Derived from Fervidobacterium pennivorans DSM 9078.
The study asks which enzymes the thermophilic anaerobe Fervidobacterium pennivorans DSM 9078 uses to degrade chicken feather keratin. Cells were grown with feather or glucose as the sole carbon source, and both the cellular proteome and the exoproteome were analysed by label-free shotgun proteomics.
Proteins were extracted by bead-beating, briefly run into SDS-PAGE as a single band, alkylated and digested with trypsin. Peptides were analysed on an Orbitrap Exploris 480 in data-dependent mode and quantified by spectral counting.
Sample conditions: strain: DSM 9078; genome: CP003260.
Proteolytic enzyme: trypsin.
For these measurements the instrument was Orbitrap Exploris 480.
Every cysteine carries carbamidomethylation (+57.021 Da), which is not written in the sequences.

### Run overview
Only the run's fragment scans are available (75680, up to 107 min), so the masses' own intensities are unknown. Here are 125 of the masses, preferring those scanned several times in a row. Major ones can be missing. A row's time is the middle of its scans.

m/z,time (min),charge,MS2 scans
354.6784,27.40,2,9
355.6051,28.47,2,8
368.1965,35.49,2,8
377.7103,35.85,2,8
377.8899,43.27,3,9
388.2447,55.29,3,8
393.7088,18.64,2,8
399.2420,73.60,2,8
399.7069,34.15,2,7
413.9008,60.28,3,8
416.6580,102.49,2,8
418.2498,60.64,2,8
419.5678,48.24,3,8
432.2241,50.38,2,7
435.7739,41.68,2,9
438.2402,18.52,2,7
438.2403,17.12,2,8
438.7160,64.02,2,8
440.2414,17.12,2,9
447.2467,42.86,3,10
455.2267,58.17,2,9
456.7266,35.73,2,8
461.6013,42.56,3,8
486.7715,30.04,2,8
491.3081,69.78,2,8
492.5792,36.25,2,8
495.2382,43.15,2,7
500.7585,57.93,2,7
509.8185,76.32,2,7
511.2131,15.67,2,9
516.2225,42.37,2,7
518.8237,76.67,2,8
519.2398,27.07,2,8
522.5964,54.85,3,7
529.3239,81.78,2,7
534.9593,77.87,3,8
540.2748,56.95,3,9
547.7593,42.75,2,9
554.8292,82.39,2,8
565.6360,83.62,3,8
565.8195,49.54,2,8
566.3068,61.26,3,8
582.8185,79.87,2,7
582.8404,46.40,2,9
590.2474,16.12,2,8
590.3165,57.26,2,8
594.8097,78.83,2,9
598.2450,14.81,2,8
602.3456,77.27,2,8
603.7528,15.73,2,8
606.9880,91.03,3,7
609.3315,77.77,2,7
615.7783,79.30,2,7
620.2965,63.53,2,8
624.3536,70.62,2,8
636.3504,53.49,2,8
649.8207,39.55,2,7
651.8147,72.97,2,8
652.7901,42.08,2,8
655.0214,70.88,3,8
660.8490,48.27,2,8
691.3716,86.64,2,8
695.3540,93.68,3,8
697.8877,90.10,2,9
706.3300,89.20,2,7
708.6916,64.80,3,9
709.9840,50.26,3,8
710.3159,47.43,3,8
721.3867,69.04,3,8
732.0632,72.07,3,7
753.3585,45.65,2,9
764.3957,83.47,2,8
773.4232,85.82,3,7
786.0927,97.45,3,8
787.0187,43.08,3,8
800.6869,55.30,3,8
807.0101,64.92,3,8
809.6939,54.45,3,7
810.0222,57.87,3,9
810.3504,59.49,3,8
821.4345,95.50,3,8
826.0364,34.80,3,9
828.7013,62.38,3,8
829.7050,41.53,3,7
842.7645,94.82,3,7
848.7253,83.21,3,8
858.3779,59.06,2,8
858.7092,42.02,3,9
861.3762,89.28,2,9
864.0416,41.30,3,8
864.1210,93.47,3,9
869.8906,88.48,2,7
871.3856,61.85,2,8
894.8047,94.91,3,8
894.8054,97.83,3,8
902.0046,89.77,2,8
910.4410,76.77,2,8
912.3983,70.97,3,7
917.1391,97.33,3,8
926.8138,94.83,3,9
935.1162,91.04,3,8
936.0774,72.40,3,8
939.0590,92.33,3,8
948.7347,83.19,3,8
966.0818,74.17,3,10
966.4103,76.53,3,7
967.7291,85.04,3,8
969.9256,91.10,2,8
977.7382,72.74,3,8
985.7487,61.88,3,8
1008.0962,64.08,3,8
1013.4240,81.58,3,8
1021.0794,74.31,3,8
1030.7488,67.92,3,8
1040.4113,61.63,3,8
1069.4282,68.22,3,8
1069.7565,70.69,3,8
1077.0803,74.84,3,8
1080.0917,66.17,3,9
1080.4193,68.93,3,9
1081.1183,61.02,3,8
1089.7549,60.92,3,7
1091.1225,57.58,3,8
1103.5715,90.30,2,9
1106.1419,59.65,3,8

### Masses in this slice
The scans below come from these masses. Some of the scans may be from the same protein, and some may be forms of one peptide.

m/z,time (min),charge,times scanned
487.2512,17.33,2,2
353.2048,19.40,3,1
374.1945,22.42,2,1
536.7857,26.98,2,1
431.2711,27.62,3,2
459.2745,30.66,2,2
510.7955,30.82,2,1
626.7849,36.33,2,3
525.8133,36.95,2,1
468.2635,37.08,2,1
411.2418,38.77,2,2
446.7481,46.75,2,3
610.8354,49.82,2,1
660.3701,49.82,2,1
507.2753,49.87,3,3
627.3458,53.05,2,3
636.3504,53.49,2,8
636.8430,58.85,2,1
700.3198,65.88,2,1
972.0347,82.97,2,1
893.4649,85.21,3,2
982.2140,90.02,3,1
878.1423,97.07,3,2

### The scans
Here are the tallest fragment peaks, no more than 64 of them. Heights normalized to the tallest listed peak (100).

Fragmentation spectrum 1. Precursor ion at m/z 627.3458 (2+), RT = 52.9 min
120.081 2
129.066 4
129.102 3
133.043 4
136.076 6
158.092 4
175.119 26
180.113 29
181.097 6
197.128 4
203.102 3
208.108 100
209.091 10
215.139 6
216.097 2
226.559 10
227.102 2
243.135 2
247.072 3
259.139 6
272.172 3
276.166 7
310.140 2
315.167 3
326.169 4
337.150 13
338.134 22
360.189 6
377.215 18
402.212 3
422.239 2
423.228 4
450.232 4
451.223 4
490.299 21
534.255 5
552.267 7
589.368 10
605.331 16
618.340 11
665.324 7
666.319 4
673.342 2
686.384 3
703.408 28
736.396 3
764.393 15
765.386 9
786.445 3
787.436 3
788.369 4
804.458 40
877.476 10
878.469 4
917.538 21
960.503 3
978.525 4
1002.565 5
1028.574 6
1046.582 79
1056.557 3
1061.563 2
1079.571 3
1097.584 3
Top hit: QPE(-h2o)LTNVITTR
Est. probability: 75%
Alternatives: something unlisted, probability 25%
From: ATP synthase subunit c (atpE, H9UB90), if the peptide is right
Assignments: 158.09: y1-NH3, 175.12: y1, 197.13: int. LT-H2O, 203.10: int. TT, 208.11: b2-H2O, 209.09: b2-NH3, 215.14: int. LT, 216.10: int. TN, 259.14: y2-NH3, 276.17: y2, 315.17: int. TNV, 326.17: int. E(-h2o)LT, 337.15: b3, 360.19: y3-NH3, 377.22: y3, 422.24: a4, 450.23: b4, 490.30: y4, 534.26: b5-NH3, 589.37: y5, 618.34: parent-H2O++, 665.32: b6, 686.38: y6-NH3, 703.41: y6, 736.40: a7, 764.39: b7, 786.45: y7-H2O, 787.44: y7-NH3, 804.46: y7, 877.48: b8, 917.54: y8, 960.50: b9-H2O, 978.53: b9, 1028.57: y9, 1061.56: b10-H2O, 1079.57: b10

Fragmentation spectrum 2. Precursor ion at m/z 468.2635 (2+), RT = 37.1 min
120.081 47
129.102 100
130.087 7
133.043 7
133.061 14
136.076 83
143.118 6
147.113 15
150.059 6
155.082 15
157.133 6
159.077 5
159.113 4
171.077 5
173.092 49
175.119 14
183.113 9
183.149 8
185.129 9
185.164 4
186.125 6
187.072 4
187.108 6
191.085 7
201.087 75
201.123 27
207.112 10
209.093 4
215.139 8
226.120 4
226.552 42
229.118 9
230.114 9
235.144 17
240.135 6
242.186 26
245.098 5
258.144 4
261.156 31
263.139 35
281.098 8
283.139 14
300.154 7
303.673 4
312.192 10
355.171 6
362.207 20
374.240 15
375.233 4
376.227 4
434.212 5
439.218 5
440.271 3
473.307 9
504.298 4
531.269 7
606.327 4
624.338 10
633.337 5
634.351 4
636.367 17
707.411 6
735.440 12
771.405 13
Top hit: AEVYVLKN
Est. probability: 99%
From: Sulfur relay protein TusB/DsrH (Ferpe_0827, H9UBQ0)
Assignments: 133.06: y1, 136.08: immonium Y, 173.09: a2, 201.09: b2, 261.16: y2, 300.15: b3, 362.21: int. VYV, 374.24: y3, 473.31: y4, 636.37: y5, 735.44: y6

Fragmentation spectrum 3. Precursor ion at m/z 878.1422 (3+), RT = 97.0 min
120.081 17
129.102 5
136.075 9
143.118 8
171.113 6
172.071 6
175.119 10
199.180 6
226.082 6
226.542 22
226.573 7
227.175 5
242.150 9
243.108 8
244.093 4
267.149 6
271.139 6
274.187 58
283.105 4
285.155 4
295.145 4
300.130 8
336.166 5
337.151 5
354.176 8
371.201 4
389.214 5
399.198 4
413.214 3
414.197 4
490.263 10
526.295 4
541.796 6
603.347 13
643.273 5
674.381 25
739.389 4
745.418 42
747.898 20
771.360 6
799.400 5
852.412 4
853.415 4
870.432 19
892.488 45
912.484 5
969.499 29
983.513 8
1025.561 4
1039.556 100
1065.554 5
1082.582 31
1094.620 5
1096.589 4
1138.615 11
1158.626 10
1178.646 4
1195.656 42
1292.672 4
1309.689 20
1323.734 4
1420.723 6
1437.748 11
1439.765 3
Top hit: VANENDKVVLIQNGVFFAALTDVR
Est. probability: 99%
From: Sulfur relay protein TusB/DsrH (Ferpe_0827, H9UBQ0)
Assignments: 120.08: immonium F, 143.12: a2, 171.11: b2, 172.07: int. NG, 175.12: y1, 199.18: int. LI-CO, 226.08: int. NE-H2O, 227.18: int. LI, 242.15: int. IQ, 243.11: int. QN, 244.09: int. NE, 267.15: b3-H2O, 271.14: int. NGV, 274.19: y2, 285.16: b3, 295.15: int. FF, 300.13: int. QNG, 371.20: y3-H2O, 389.21: y3, 399.20: int. QNGV, 413.21: int. IQNG, 414.20: b4, 490.26: y4, 541.80: b10++, 603.35: y5, 643.27: b6, 674.38: y6, 739.39: b14-NH3++, 745.42: y7, 747.90: b14++, 771.36: b7, 852.41: b8-H2O, 853.42: b8-H2O isotope, 870.43: b8, 892.49: y8, 969.50: b9, 1039.56: y9, 1065.55: b10-NH3, 1082.58: b10, 1138.62: y10, 1178.65: b11-NH3, 1195.66: b11, 1292.67: y12-NH3, 1309.69: y12, 1323.73: b12

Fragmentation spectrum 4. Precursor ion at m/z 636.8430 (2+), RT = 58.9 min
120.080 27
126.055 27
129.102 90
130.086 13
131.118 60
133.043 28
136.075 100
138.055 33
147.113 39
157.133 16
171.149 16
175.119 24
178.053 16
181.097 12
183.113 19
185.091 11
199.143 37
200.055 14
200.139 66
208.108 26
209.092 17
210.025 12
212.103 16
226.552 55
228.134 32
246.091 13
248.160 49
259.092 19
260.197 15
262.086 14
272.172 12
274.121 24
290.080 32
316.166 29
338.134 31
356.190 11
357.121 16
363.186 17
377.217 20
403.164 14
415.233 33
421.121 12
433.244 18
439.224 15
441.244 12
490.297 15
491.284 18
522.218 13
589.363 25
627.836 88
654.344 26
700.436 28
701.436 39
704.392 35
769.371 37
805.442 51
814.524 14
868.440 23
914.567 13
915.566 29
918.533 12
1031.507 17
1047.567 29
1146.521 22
Top hit: QPELTN(deam)VITTR
Est. probability: 99%
From: ATP synthase subunit c (atpE, H9UB90)
Assignments: 175.12: y1, 208.11: b2-H2O, 209.09: b2-NH3, 338.13: b3-NH3, 377.22: y3, 490.30: y4, 589.36: y5, 627.84: parent-H2O++, 704.39: y6, 805.44: y7, 918.53: y8, 1047.57: y9

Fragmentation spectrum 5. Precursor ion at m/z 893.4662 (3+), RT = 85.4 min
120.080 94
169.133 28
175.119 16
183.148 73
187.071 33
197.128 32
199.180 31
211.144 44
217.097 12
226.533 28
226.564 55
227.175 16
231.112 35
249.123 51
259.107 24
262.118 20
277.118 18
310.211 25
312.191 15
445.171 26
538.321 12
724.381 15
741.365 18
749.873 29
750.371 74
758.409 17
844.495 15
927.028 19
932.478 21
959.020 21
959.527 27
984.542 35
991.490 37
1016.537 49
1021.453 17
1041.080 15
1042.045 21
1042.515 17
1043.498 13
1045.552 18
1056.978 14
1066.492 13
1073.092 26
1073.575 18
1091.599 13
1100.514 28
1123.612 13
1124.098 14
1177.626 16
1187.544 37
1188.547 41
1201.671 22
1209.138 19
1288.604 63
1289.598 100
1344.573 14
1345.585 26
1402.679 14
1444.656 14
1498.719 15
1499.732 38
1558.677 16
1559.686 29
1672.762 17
Top hit: unidentified

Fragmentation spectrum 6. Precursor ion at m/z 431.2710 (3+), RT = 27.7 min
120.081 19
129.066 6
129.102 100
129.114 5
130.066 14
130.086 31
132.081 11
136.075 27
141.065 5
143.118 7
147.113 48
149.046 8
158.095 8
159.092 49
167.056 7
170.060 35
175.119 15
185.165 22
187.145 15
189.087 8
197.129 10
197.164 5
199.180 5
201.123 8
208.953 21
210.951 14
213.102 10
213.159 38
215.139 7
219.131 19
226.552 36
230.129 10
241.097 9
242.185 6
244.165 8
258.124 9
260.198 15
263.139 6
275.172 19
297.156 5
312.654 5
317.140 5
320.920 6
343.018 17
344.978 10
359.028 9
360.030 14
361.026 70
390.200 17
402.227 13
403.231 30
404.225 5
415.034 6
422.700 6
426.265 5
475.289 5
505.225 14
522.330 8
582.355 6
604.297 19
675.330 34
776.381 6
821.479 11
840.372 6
Top hit: KLTKAEVYVLK
Est. probability: 99%
From: Sulfur relay protein TusB/DsrH (Ferpe_0827, H9UBQ0)
Assignments: 129.10: y1-H2O, 130.09: y1-NH3, 136.08: immonium Y, 147.11: y1, 242.19: b2, 260.20: y2, 475.29: y8++, 522.33: y4, 582.36: y10++, 821.48: y7

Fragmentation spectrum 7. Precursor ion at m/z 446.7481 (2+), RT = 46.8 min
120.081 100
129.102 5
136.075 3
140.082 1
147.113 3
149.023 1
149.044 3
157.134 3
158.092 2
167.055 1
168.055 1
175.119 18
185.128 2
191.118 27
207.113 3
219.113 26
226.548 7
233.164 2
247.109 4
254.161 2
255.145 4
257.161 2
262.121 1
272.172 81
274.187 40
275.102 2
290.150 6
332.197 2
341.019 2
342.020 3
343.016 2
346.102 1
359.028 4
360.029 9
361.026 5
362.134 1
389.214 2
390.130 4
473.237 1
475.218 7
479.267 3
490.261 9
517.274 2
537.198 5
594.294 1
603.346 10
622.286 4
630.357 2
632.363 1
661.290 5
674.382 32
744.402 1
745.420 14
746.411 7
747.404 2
Compared with scan 3, the neutral mass is about 1739.92 Da lighter. Shared peaks include scan 3's y1, y2, y3, y4, y5, y6 and y7.
Top hit: FAALTDVR
Est. probability: 99%
From: Sulfur relay protein TusB/DsrH (Ferpe_0827, H9UBQ0)
Assignments: 120.08: immonium F, 157.13: int. AL-CO, 158.09: y1-NH3, 175.12: y1, 185.13: int. AL, 191.12: a2, 219.11: b2, 257.16: y2-NH3, 274.19: y2, 290.15: b3, 389.21: y3, 473.24: y4-NH3, 490.26: y4, 603.35: y5, 674.38: y6, 745.42: y7

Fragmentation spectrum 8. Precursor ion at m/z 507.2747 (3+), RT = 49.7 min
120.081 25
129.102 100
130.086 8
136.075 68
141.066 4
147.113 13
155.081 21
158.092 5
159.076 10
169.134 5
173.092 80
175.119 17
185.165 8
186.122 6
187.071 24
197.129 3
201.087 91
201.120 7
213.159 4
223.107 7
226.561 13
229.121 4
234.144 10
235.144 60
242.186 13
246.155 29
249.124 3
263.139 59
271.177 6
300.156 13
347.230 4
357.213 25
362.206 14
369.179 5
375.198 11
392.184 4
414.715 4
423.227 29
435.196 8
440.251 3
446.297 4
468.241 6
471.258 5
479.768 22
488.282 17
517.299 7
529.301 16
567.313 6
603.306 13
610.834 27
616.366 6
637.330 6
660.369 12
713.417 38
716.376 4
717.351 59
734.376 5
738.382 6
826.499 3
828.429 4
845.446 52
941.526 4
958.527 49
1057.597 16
Against scan 2, the neutral mass is about 584.29 Da heavier. Recurring here: that scan's b2 and b3. Shifted by that mass: that scan's y1 to 717.35 (y6 here), y2 to 845.45 (y7 here), y3 to 958.53 (y8 here), y4 to 1057.60 (y9 here).
Top hit: AEVYVLKNDLEAR
Est. probability: 99%
From: Sulfur relay protein TusB/DsrH (Ferpe_0827, H9UBQ0)
Assignments: 136.08: immonium Y, 158.09: y1-NH3, 173.09: a2, 175.12: y1, 185.17: int. VL-CO, 201.09: b2, 213.16: int. VL, 235.14: int. VY-CO, 242.19: int. LK, 246.16: y2, 263.14: int. VY, 300.16: b3, 362.21: int. VYV, 375.20: y3, 392.18: int. EVY, 414.72: y7-NH3++, 423.23: y7++, 471.26: y4-NH3, 479.77: y8++, 488.28: y4, 529.30: y9++, 603.31: y5, 610.83: y10++, 660.37: y11++, 716.38: y12-NH3++, 717.35: y6, 845.45: y7, 958.53: y8, 1057.60: y9

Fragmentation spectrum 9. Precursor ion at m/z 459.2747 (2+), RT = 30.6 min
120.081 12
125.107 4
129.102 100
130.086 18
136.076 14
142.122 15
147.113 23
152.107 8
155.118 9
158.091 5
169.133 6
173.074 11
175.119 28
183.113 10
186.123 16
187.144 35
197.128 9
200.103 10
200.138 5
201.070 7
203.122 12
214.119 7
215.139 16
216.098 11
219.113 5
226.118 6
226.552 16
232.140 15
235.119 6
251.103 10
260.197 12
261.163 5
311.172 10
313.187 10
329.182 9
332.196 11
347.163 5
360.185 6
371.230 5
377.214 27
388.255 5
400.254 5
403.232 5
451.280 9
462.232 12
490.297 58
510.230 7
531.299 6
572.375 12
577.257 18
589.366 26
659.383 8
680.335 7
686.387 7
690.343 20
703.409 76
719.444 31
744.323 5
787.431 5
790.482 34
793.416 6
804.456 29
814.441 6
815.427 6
Compared with scan 4, this peptide measures about 355.14 Da lighter. Shared peaks include that scan's y1, y3, y4 and y5.
Top hit: LTNVITTR
Est. probability: 99%
From: ATP synthase subunit c (atpE, H9UB90)
Assignments: 158.09: y1-NH3, 175.12: y1, 187.14: a2, 197.13: b2-H2O, 215.14: b2, 311.17: b3-H2O, 329.18: b3, 360.19: y3-NH3, 377.21: y3, 490.30: y4, 589.37: y5, 686.39: y6-NH3, 703.41: y6, 787.43: y7-NH3, 804.46: y7

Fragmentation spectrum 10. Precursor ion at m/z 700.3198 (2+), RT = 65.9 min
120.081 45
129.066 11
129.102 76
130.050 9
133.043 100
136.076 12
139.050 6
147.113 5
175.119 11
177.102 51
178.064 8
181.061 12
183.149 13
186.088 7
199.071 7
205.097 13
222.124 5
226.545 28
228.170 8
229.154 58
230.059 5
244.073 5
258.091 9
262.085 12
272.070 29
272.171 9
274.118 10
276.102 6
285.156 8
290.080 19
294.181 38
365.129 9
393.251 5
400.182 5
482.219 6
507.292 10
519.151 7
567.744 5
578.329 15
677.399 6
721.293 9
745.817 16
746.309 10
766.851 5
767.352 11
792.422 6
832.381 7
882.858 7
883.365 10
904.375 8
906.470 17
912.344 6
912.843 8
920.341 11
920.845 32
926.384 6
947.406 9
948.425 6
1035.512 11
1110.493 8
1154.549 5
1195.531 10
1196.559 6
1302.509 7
Top hit: GFCENDVANVKF
Est. probability: 99%
From: Sulfur relay protein TusB/DsrH (Ferpe_0827, H9UBQ0)
Assignments: 120.08: immonium F, 133.04: immonium C(cam), 177.10: a2, 205.10: b2, 285.16: int. VAN, 294.18: y2, 365.13: b3, 393.25: y3, 400.18: int. NDVA, 507.29: y4, 519.15: int. CEND, 578.33: y5, 677.40: y6, 792.42: y7, 906.47: y8, 1035.51: y9, 1195.53: y10

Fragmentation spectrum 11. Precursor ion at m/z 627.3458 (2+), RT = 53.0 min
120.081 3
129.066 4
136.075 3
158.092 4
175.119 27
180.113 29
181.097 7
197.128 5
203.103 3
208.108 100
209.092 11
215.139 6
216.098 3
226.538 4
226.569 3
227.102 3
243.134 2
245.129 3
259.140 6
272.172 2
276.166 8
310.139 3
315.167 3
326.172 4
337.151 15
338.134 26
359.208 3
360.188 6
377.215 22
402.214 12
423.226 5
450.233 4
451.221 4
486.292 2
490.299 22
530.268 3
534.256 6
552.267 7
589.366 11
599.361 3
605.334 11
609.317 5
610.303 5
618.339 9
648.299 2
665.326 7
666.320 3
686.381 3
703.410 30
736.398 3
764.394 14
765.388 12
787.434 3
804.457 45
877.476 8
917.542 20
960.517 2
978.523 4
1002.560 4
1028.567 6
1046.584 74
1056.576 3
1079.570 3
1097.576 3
Against scan 4, this peptide measures about 18.99 Da lighter. Shared peaks include that scan's y1, y3, y4 and y5. Moved by the same mass: scan 4's y9 to 1028.57.
Top hit: QPE(-h2o)LTNVITTR
Est. probability: 75%
Alternatives: something unlisted, probability 25%
From: ATP synthase subunit c (atpE, H9UB90), if the peptide is right
Assignments: 158.09: y1-NH3, 175.12: y1, 197.13: int. LT-H2O, 203.10: int. TT, 208.11: b2-H2O, 209.09: b2-NH3, 215.14: int. LT, 216.10: int. TN, 259.14: y2-NH3, 276.17: y2, 315.17: int. TNV, 326.17: int. E(-h2o)LT, 337.15: b3, 360.19: y3-NH3, 377.22: y3, 423.23: int. PE(-h2o)LT, 450.23: b4, 490.30: y4, 534.26: b5-NH3, 589.37: y5, 618.34: parent-H2O++, 648.30: b6-NH3, 665.33: b6, 686.38: y6-NH3, 703.41: y6, 736.40: a7, 764.39: b7, 787.43: y7-NH3, 804.46: y7, 877.48: b8, 917.54: y8, 960.52: b9-H2O, 978.52: b9, 1028.57: y9, 1079.57: b10

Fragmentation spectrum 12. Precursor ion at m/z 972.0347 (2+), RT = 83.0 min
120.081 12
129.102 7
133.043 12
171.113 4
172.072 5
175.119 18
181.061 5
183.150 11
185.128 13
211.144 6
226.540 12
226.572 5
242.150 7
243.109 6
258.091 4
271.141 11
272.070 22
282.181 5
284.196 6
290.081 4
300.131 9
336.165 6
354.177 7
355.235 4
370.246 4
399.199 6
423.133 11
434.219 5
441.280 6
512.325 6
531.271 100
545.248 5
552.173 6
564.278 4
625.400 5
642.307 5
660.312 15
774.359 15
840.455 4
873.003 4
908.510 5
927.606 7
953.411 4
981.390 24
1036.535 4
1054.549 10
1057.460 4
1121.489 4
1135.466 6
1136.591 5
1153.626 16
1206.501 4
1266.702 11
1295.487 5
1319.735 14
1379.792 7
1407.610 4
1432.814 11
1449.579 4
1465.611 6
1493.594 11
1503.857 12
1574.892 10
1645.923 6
Top hit: LAVANENDKVVLIQNGVF
Est. probability: 90%
From: Sulfur relay protein TusB/DsrH (Ferpe_0827, H9UBQ0)
Assignments: 120.08: immonium F, 185.13: b2, 284.20: b3, 355.24: b4, 564.28: y5, 1036.54: b10-H2O, 1054.55: b10, 1136.59: b11-NH3, 1153.63: b11, 1266.70: b12, 1379.79: b13

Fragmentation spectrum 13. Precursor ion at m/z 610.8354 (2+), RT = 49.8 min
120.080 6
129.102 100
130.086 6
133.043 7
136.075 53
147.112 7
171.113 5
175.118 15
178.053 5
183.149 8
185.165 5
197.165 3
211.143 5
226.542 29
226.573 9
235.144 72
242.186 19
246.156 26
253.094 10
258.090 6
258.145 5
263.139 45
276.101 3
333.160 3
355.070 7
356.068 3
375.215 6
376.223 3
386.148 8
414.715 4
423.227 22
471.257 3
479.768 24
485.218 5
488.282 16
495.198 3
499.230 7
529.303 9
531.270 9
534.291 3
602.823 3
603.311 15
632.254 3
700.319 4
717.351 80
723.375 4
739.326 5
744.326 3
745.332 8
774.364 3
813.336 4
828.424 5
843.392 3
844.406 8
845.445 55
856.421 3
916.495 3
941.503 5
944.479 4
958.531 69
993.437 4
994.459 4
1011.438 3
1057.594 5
Relative to scan 8, this peptide measures about 299.15 Da lighter. Recurring here: scan 8's y5, y6, y7, y7++, y8, y8++, y9 and y9++.
Top hit: YVLKNDLEAR
Est. probability: 99%
From: Sulfur relay protein TusB/DsrH (Ferpe_0827, H9UBQ0)
Assignments: 136.08: immonium Y, 175.12: y1, 235.14: a2, 242.19: int. LK, 246.16: y2, 263.14: b2, 376.22: b3, 414.72: y7-NH3++, 423.23: y7++, 471.26: y4-NH3, 479.77: y8++, 488.28: y4, 529.30: y9++, 603.31: y5, 700.32: y6-NH3, 717.35: y6, 828.42: y7-NH3, 845.45: y7, 941.50: y8-NH3, 958.53: y8, 1057.59: y9

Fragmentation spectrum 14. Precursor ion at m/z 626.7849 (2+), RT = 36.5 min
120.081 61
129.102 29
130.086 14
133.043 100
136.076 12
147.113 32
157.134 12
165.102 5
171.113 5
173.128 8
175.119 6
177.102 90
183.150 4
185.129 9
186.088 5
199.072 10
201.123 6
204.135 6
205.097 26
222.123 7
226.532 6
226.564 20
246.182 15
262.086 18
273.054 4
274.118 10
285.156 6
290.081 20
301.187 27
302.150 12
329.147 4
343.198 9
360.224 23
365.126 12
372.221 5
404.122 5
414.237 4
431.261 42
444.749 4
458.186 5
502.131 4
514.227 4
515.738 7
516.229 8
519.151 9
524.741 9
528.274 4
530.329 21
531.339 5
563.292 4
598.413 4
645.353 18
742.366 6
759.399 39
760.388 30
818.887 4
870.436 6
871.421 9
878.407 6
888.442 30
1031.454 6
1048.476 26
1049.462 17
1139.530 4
Against scan 10, the neutral mass is about 147.07 Da lighter. The peaks in common include that scan's b2 and b3. Moved by the same mass: scan 10's y2 to 147.11 (y1 here), y3 to 246.18 (y2 here), y4 to 360.22 (y3 here), y5 to 431.26 (y4 here), y6 to 530.33 (y5 here).
Top hit: GFCENDVANVK
Est. probability: 99%
From: Sulfur relay protein TusB/DsrH (Ferpe_0827, H9UBQ0)
Assignments: 120.08: immonium F, 129.10: y1-H2O, 130.09: y1-NH3, 133.04: immonium C(cam), 147.11: y1, 171.11: int. VA, 177.10: a2, 186.09: int. AN, 205.10: b2, 246.18: y2, 262.09: int. CE-CO, 285.16: int. VAN, 290.08: int. CE, 329.15: int. NDV, 343.20: y3-NH3, 360.22: y3, 365.13: b3, 404.12: int. CEN, 414.24: y4-NH3, 431.26: y4, 458.19: int. ENDV, 515.74: y9-H2O++, 516.23: y9-NH3++, 519.15: int. CEND, 524.74: y9++, 530.33: y5, 645.35: y6, 742.37: y7-NH3, 759.40: y7, 870.44: y8-H2O, 871.42: y8-NH3, 888.44: y8, 1031.45: y9-NH3, 1048.48: y9

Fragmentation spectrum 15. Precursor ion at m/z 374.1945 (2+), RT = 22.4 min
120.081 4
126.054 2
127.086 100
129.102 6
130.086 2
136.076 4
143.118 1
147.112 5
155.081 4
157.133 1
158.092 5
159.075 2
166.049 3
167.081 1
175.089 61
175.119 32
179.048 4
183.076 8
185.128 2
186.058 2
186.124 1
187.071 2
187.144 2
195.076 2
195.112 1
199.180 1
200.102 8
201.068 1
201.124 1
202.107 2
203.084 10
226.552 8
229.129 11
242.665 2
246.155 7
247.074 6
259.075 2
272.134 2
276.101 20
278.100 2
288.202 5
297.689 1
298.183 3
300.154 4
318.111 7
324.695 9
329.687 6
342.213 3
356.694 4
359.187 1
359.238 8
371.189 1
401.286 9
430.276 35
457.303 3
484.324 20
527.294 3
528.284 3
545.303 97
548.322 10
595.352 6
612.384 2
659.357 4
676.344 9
Top hit: AMDAIAR
Est. probability: 99%
From: ATP synthase subunit c (atpE, H9UB90)
Assignments: 157.13: int. AI-CO, 158.09: y1-NH3, 159.08: int. DA-CO, 175.09: a2, 175.12: y1, 185.13: int. AI, 187.07: int. DA, 203.08: b2, 229.13: y2-NH3, 246.16: y2, 247.07: int. MD, 300.15: int. DAI, 318.11: b3, 342.21: y3-NH3, 359.24: y3, 371.19: int. DAIA, 430.28: y4, 527.29: y5-H2O, 545.30: y5, 676.34: y6

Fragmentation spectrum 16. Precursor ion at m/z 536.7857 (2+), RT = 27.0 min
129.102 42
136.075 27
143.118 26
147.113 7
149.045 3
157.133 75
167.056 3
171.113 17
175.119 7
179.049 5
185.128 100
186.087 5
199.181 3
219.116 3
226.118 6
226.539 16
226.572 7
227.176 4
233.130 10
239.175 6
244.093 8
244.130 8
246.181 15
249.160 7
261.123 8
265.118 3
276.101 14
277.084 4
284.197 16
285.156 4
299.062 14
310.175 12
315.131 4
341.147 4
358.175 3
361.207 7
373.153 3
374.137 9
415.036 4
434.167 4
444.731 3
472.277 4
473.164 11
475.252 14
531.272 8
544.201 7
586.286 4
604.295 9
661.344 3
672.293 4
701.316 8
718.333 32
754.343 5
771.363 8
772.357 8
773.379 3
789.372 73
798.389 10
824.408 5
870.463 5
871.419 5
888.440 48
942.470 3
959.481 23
Top hit: LAVANENDKV
Est. probability: 99%
From: Sulfur relay protein TusB/DsrH (Ferpe_0827, H9UBQ0)
Assignments: 143.12: int. AV-CO, 157.13: a2, 171.11: int. AV, 185.13: b2, 186.09: int. AN, 244.09: int. NE, 244.13: int. DK, 246.18: y2, 284.20: b3, 285.16: int. VAN, 315.13: int. ANE, 358.18: int. NDK, 361.21: y3, 444.73: y8++, 473.16: int. NEND, 475.25: y4, 586.29: y5-H2O, 604.30: y5, 701.32: y6-NH3, 718.33: y6, 771.36: y7-H2O, 772.36: y7-NH3, 789.37: y7, 871.42: y8-NH3, 888.44: y8, 959.48: y9

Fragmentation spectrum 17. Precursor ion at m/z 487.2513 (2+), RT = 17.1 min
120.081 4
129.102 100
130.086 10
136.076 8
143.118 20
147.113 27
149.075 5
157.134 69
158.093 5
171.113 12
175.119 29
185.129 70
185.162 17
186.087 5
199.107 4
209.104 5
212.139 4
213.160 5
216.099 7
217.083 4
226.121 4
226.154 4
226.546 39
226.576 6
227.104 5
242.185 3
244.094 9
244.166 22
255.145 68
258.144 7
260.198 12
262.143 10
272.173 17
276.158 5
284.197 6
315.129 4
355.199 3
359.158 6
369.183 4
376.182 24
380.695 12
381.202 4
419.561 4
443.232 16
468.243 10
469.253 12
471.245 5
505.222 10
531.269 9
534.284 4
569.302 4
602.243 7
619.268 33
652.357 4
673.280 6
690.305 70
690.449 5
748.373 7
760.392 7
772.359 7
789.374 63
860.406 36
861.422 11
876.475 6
Relative to scan 16, the neutral mass is about 99.07 Da lighter. The peaks in common include that scan's b2 and b3. Shifted by that mass: scan 16's y2 to 147.11 (y1 here), y3 to 262.14 (y2 here), y4 to 376.18 (y3 here), y5 to 505.22 (y4 here), y6 to 619.27 (y5 here).
Top hit: LAVANENDK
Est. probability: 99%
From: Sulfur relay protein TusB/DsrH (Ferpe_0827, H9UBQ0)
Assignments: 129.10: y1-H2O, 130.09: y1-NH3, 143.12: int. AV-CO, 147.11: y1, 157.13: a2, 158.09: int. AN-CO, 171.11: int. AV, 185.13: b2, 186.09: int. AN, 216.10: int. NE-CO, 244.09: int. NE, 262.14: y2, 284.20: b3, 315.13: int. ANE, 359.16: y3-NH3, 376.18: y3, 505.22: y4, 602.24: y5-NH3, 619.27: y5, 673.28: y6-NH3, 690.31: y6, 789.37: y7, 860.41: y8

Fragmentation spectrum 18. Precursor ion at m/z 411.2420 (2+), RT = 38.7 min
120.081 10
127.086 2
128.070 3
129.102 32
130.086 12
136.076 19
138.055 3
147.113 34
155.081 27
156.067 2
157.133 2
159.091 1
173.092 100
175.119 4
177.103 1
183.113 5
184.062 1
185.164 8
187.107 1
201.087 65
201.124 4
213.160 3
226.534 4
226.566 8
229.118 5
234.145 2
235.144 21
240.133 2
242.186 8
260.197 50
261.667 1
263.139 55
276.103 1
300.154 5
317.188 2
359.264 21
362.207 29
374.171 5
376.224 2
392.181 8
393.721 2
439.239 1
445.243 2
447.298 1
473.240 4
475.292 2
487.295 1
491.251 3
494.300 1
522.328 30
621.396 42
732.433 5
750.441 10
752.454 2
Against scan 2, the neutral mass is about 114.04 Da lighter. Recurring here: that scan's b2 and b3. Moved by the same mass: that scan's y2 to 147.11 (y1 here), y3 to 260.20 (y2 here), y4 to 359.26 (y3 here), y5 to 522.33 (y4 here), y6 to 621.40 (y5 here).
Top hit: AEVYVLK
Est. probability: 99%
From: Sulfur relay protein TusB/DsrH (Ferpe_0827, H9UBQ0)
Assignments: 129.10: y1-H2O, 130.09: y1-NH3, 136.08: immonium Y, 147.11: y1, 173.09: a2, 185.16: int. VL-CO, 201.09: b2, 201.12: int. EV-CO, 213.16: int. VL, 229.12: int. EV, 235.14: int. VY-CO, 242.19: y2-H2O, 260.20: y2, 261.67: y4++, 263.14: int. VY, 300.15: b3, 359.26: y3, 362.21: int. VYV, 374.17: int. EVY-H2O, 376.22: int. YVL, 392.18: int. EVY, 475.29: int. VYVL, 491.25: int. EVYV, 522.33: y4, 621.40: y5, 732.43: y6-H2O, 750.44: y6

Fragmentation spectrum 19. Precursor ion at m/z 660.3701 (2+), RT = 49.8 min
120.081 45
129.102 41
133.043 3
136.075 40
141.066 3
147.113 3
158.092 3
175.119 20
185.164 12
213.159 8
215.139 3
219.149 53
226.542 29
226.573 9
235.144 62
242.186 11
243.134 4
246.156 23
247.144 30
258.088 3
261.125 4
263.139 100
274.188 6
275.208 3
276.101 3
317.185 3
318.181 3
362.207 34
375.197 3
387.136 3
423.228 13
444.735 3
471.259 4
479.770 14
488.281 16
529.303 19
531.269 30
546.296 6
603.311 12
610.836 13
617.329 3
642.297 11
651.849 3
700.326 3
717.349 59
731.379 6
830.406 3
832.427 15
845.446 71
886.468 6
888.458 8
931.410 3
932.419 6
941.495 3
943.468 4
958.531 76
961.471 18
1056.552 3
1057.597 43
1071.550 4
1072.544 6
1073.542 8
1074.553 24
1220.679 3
Relative to scan 13, the neutral mass is about 99.07 Da heavier. Recurring here: that scan's y5, y6, y7, y7++, y8, y8++, y9 and y9++. Shifted by that mass: that scan's b2 to 362.21 (b3 here).
Top hit: VYVLKNDLEAR
Est. probability: 99%
From: Sulfur relay protein TusB/DsrH (Ferpe_0827, H9UBQ0)
Assignments: 136.08: immonium Y, 158.09: y1-NH3, 175.12: y1, 185.16: int. VL-CO, 213.16: int. VL, 215.14: int. LE-CO, 235.14: a2, 242.19: int. LK, 243.13: int. LE, 246.16: y2, 263.14: b2, 362.21: b3, 375.20: y3, 423.23: y7++, 471.26: y4-NH3, 479.77: y8++, 488.28: y4, 529.30: y9++, 603.31: y5, 610.84: y10++, 651.85: parent-NH3++, 700.33: y6-NH3, 717.35: y6, 845.45: y7, 941.50: y8-NH3, 958.53: y8, 1057.60: y9

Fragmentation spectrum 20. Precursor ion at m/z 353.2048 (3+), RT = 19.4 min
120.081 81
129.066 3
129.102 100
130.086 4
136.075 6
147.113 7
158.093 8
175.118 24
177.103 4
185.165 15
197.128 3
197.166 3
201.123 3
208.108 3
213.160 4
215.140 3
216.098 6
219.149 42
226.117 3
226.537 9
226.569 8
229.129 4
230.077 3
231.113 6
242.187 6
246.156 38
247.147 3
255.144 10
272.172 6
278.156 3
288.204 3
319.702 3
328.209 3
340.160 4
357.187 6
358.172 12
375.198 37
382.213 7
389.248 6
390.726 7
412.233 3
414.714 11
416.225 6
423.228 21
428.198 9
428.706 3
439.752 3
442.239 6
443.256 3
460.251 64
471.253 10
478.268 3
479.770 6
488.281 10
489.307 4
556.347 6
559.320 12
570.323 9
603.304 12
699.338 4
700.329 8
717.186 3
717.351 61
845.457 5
Against scan 13, this peptide measures about 163.06 Da lighter. Recurring here: scan 13's y1, y2, y4, y5, y6, y7++ and y8++. Moved by the same mass: scan 13's b3 to 213.16 (b2 here).
Top hit: VLKNDLEAR
Est. probability: 99%
From: Sulfur relay protein TusB/DsrH (Ferpe_0827, H9UBQ0)
Assignments: 158.09: y1-NH3, 175.12: y1, 185.17: a2, 213.16: b2, 219.15: b4-H2O++, 229.13: y2-NH3, 230.08: int. ND, 242.19: int. LK, 246.16: y2, 357.19: y3-H2O, 358.17: y3-NH3, 375.20: y3, 414.71: y7-NH3++, 423.23: y7++, 471.25: y4-NH3, 479.77: y8++, 488.28: y4, 570.32: b5, 603.30: y5, 699.34: y6-H2O, 700.33: y6-NH3, 717.35: y6

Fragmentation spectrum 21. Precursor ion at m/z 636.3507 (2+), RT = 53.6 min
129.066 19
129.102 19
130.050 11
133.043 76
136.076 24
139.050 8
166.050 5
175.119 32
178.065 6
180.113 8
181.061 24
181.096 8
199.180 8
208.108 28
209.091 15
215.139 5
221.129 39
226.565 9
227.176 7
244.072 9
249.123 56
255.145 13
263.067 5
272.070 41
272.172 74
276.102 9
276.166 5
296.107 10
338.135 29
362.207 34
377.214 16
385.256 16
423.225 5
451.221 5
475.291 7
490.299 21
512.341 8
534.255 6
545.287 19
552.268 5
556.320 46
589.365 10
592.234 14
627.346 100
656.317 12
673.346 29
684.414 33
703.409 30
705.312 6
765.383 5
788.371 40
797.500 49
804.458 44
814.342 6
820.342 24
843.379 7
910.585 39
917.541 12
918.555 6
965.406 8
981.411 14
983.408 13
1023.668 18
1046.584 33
Against scan 4, this peptide measures about 0.98 Da lighter. The peaks in common include scan 4's y1, y3, y4 and y5. Shifted by that mass: that scan's y6 to 703.41, y7 to 804.46, y8 to 917.54, y9 to 1046.58.
Top hit: QPELTNVITTR
Est. probability: 99%
From: ATP synthase subunit c (atpE, H9UB90)
Assignments: 175.12: y1, 208.11: b2-H2O, 209.09: b2-NH3, 276.17: y2, 338.14: b3-NH3, 377.21: y3, 451.22: b4-NH3, 490.30: y4, 552.27: b5-NH3, 589.37: y5, 627.35: parent-H2O++, 703.41: y6, 765.38: b7-NH3, 804.46: y7, 917.54: y8, 1046.58: y9

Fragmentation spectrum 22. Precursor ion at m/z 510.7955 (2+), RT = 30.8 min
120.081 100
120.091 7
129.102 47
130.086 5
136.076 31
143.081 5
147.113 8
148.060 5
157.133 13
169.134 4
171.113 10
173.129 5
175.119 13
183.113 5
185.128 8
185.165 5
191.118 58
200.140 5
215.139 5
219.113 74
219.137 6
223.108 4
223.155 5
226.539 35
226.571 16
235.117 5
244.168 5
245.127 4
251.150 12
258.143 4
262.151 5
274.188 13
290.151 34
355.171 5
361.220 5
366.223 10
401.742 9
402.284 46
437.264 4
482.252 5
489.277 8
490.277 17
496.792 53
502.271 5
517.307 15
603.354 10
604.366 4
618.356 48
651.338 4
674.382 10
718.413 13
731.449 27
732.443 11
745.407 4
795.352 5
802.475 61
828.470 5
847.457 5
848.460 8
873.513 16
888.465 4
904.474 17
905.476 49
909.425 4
Against scan 7, the neutral mass is about 128.09 Da heavier. The peaks in common include that scan's b2 and b3. Shifted by that mass: that scan's y2 to 402.28 (y3 here), y3 to 517.31 (y4 here), y4 to 618.36 (y5 here), y5 to 731.45 (y6 here), y6 to 802.48 (y7 here).
Top hit: FAALTDVRK
Est. probability: 99%
From: Sulfur relay protein TusB/DsrH (Ferpe_0827, H9UBQ0)
Assignments: 120.08: immonium F, 129.10: y1-H2O, 130.09: y1-NH3, 143.08: int. AA, 147.11: y1, 157.13: int. AL-CO, 185.13: int. AL, 191.12: a2, 215.14: int. LT, 219.11: b2, 262.15: a3, 290.15: b3, 366.22: y6++, 401.74: y7++, 402.28: y3, 437.26: y8++, 517.31: y4, 618.36: y5, 731.45: y6, 802.48: y7, 873.51: y8

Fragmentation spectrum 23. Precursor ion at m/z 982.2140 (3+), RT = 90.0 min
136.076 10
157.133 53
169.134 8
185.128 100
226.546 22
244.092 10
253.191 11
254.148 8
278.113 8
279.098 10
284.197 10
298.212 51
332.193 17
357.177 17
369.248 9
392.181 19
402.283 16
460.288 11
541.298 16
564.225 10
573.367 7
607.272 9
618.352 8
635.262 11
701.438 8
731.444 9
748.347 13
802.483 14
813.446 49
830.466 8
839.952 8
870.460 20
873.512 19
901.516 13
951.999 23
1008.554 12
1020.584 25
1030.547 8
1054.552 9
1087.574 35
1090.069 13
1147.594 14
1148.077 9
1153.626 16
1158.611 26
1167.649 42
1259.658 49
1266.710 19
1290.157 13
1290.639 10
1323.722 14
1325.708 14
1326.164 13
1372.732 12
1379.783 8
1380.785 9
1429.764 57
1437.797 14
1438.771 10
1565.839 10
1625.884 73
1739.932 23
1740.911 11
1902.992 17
Relative to scan 12, this peptide measures about 1001.57 Da heavier. The peaks in common include scan 12's b2, b3, b10, b11, b12 and b13. Moved by the same mass: scan 12's y5 to 1565.84 (y14 here).
Top hit: LAVANENDKVVLIQNGVFFAALTDVRK
Est. probability: 99%
From: Sulfur relay protein TusB/DsrH (Ferpe_0827, H9UBQ0)
Assignments: 157.13: a2, 185.13: b2, 284.20: b3, 402.28: y3, 618.35: y5, 731.44: y6, 802.48: y7, 839.95: b16++, 873.51: y8, 1020.58: y9, 1054.55: b10, 1153.63: b11, 1167.65: y10, 1266.71: b12, 1323.72: y12, 1379.78: b13, 1380.79: b13 isotope, 1437.80: y13, 1565.84: y14

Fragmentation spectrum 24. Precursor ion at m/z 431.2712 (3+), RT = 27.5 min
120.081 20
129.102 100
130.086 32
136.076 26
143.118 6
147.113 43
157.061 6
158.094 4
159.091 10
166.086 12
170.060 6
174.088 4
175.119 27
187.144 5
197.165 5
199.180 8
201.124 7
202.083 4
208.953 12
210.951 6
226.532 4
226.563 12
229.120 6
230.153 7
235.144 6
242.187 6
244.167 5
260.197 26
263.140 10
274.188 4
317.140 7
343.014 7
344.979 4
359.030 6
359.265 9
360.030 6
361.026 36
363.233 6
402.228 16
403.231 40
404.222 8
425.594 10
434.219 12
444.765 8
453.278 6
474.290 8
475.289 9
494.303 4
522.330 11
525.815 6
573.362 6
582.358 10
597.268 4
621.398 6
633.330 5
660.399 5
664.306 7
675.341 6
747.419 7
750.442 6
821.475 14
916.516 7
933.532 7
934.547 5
The same precursor as scan 6 and at about the same time. The peaks in common include scan 6's b2, y1, y2, y4, y7, y8++ and y10++.
Top hit: KLTKAEVYVLK
Est. probability: 99%
From: Sulfur relay protein TusB/DsrH (Ferpe_0827, H9UBQ0)
Assignments: 129.10: y1-H2O, 130.09: y1-NH3, 136.08: immonium Y, 147.11: y1, 242.19: b2, 260.20: y2, 359.27: y3, 425.59: parent-NH3+++, 475.29: y8++, 522.33: y4, 525.82: y9++, 582.36: y10++, 621.40: y5, 750.44: y6, 821.48: y7, 916.52: b8-NH3, 933.53: b8

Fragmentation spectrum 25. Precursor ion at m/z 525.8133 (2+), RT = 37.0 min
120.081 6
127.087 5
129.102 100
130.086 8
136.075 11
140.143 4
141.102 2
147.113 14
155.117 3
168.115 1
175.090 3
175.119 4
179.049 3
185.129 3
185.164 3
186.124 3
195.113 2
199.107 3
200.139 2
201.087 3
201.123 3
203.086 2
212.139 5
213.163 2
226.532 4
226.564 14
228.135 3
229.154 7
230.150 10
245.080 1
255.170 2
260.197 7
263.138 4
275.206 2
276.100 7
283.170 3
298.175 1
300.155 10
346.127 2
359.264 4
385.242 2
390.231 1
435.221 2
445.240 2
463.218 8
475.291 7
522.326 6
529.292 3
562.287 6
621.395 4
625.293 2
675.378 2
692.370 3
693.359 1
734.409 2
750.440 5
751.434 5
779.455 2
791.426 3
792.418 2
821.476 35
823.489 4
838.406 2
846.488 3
Against scan 18, the neutral mass is about 229.14 Da heavier. Recurring here: that scan's y1, y2, y3, y4, y5 and y6. Shifted by that mass: that scan's b3 to 529.29 (b5 here).
Top hit: TKAEVYVLK
Est. probability: 99%
From: Sulfur relay protein TusB/DsrH (Ferpe_0827, H9UBQ0)
Assignments: 129.10: y1-H2O, 130.09: y1-NH3, 136.08: immonium Y, 147.11: y1, 212.14: b2-H2O, 230.15: b2, 260.20: y2, 300.16: int. AEV, 359.26: y3, 463.22: int. AEVY, 475.29: y8++, 522.33: y4, 529.29: b5, 621.40: y5, 692.37: b6, 750.44: y6, 791.43: b7, 821.48: y7

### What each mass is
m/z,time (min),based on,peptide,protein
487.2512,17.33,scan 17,LAVANENDK,Sulfur relay protein TusB/DsrH (H9UBQ0)
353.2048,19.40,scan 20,VLKNDLEAR,Sulfur relay protein TusB/DsrH (H9UBQ0)
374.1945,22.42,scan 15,AMDAIAR,atpE
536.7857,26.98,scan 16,LAVANENDKV,Sulfur relay protein TusB/DsrH (H9UBQ0)
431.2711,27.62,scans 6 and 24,KLTKAEVYVLK,Sulfur relay protein TusB/DsrH (H9UBQ0)
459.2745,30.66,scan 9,LTNVITTR,atpE
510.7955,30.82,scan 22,FAALTDVRK,Sulfur relay protein TusB/DsrH (H9UBQ0)
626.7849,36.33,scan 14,GFCENDVANVK,Sulfur relay protein TusB/DsrH (H9UBQ0)
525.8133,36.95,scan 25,TKAEVYVLK,Sulfur relay protein TusB/DsrH (H9UBQ0)
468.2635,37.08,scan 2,AEVYVLKN,Sulfur relay protein TusB/DsrH (H9UBQ0)
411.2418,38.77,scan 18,AEVYVLK,Sulfur relay protein TusB/DsrH (H9UBQ0)
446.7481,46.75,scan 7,FAALTDVR,Sulfur relay protein TusB/DsrH (H9UBQ0)
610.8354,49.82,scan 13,YVLKNDLEAR,Sulfur relay protein TusB/DsrH (H9UBQ0)
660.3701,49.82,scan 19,VYVLKNDLEAR,Sulfur relay protein TusB/DsrH (H9UBQ0)
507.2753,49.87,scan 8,AEVYVLKNDLEAR,Sulfur relay protein TusB/DsrH (H9UBQ0)
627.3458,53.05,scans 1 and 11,QPE(-h2o)LTNVITTR (uncertain),"atpE, if the peptide is right"
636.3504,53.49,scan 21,QPELTNVITTR,atpE
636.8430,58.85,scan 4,QPELTN(deam)VITTR,atpE
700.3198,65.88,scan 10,GFCENDVANVKF,Sulfur relay protein TusB/DsrH (H9UBQ0)
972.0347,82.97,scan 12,LAVANENDKVVLIQNGVF,Sulfur relay protein TusB/DsrH (H9UBQ0)
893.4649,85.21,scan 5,unknown,-
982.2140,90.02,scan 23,LAVANENDKVVLIQNGVFFAALTDVRK,Sulfur relay protein TusB/DsrH (H9UBQ0)
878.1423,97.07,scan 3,VANENDKVVLIQNGVFFAALTDVR,Sulfur relay protein TusB/DsrH (H9UBQ0)

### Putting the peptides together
- Scans 2, 3, 6, 7, 8, 10, 12, 13, 14, 16, 17, 18, 19, 20, 22, 23, 24 and 25: 17 peptides of Sulfur relay protein TusB/DsrH (Ferpe_0827, H9UBQ0). These scans cover residues 19-73 of its 91 residues.
- Scans 4, 9, 15 and 21: 3 peptides of ATP synthase subunit c (atpE, H9UB90). These scans cover residues 47-64 of its 90 residues. Scans 1 and 11 may belong here too.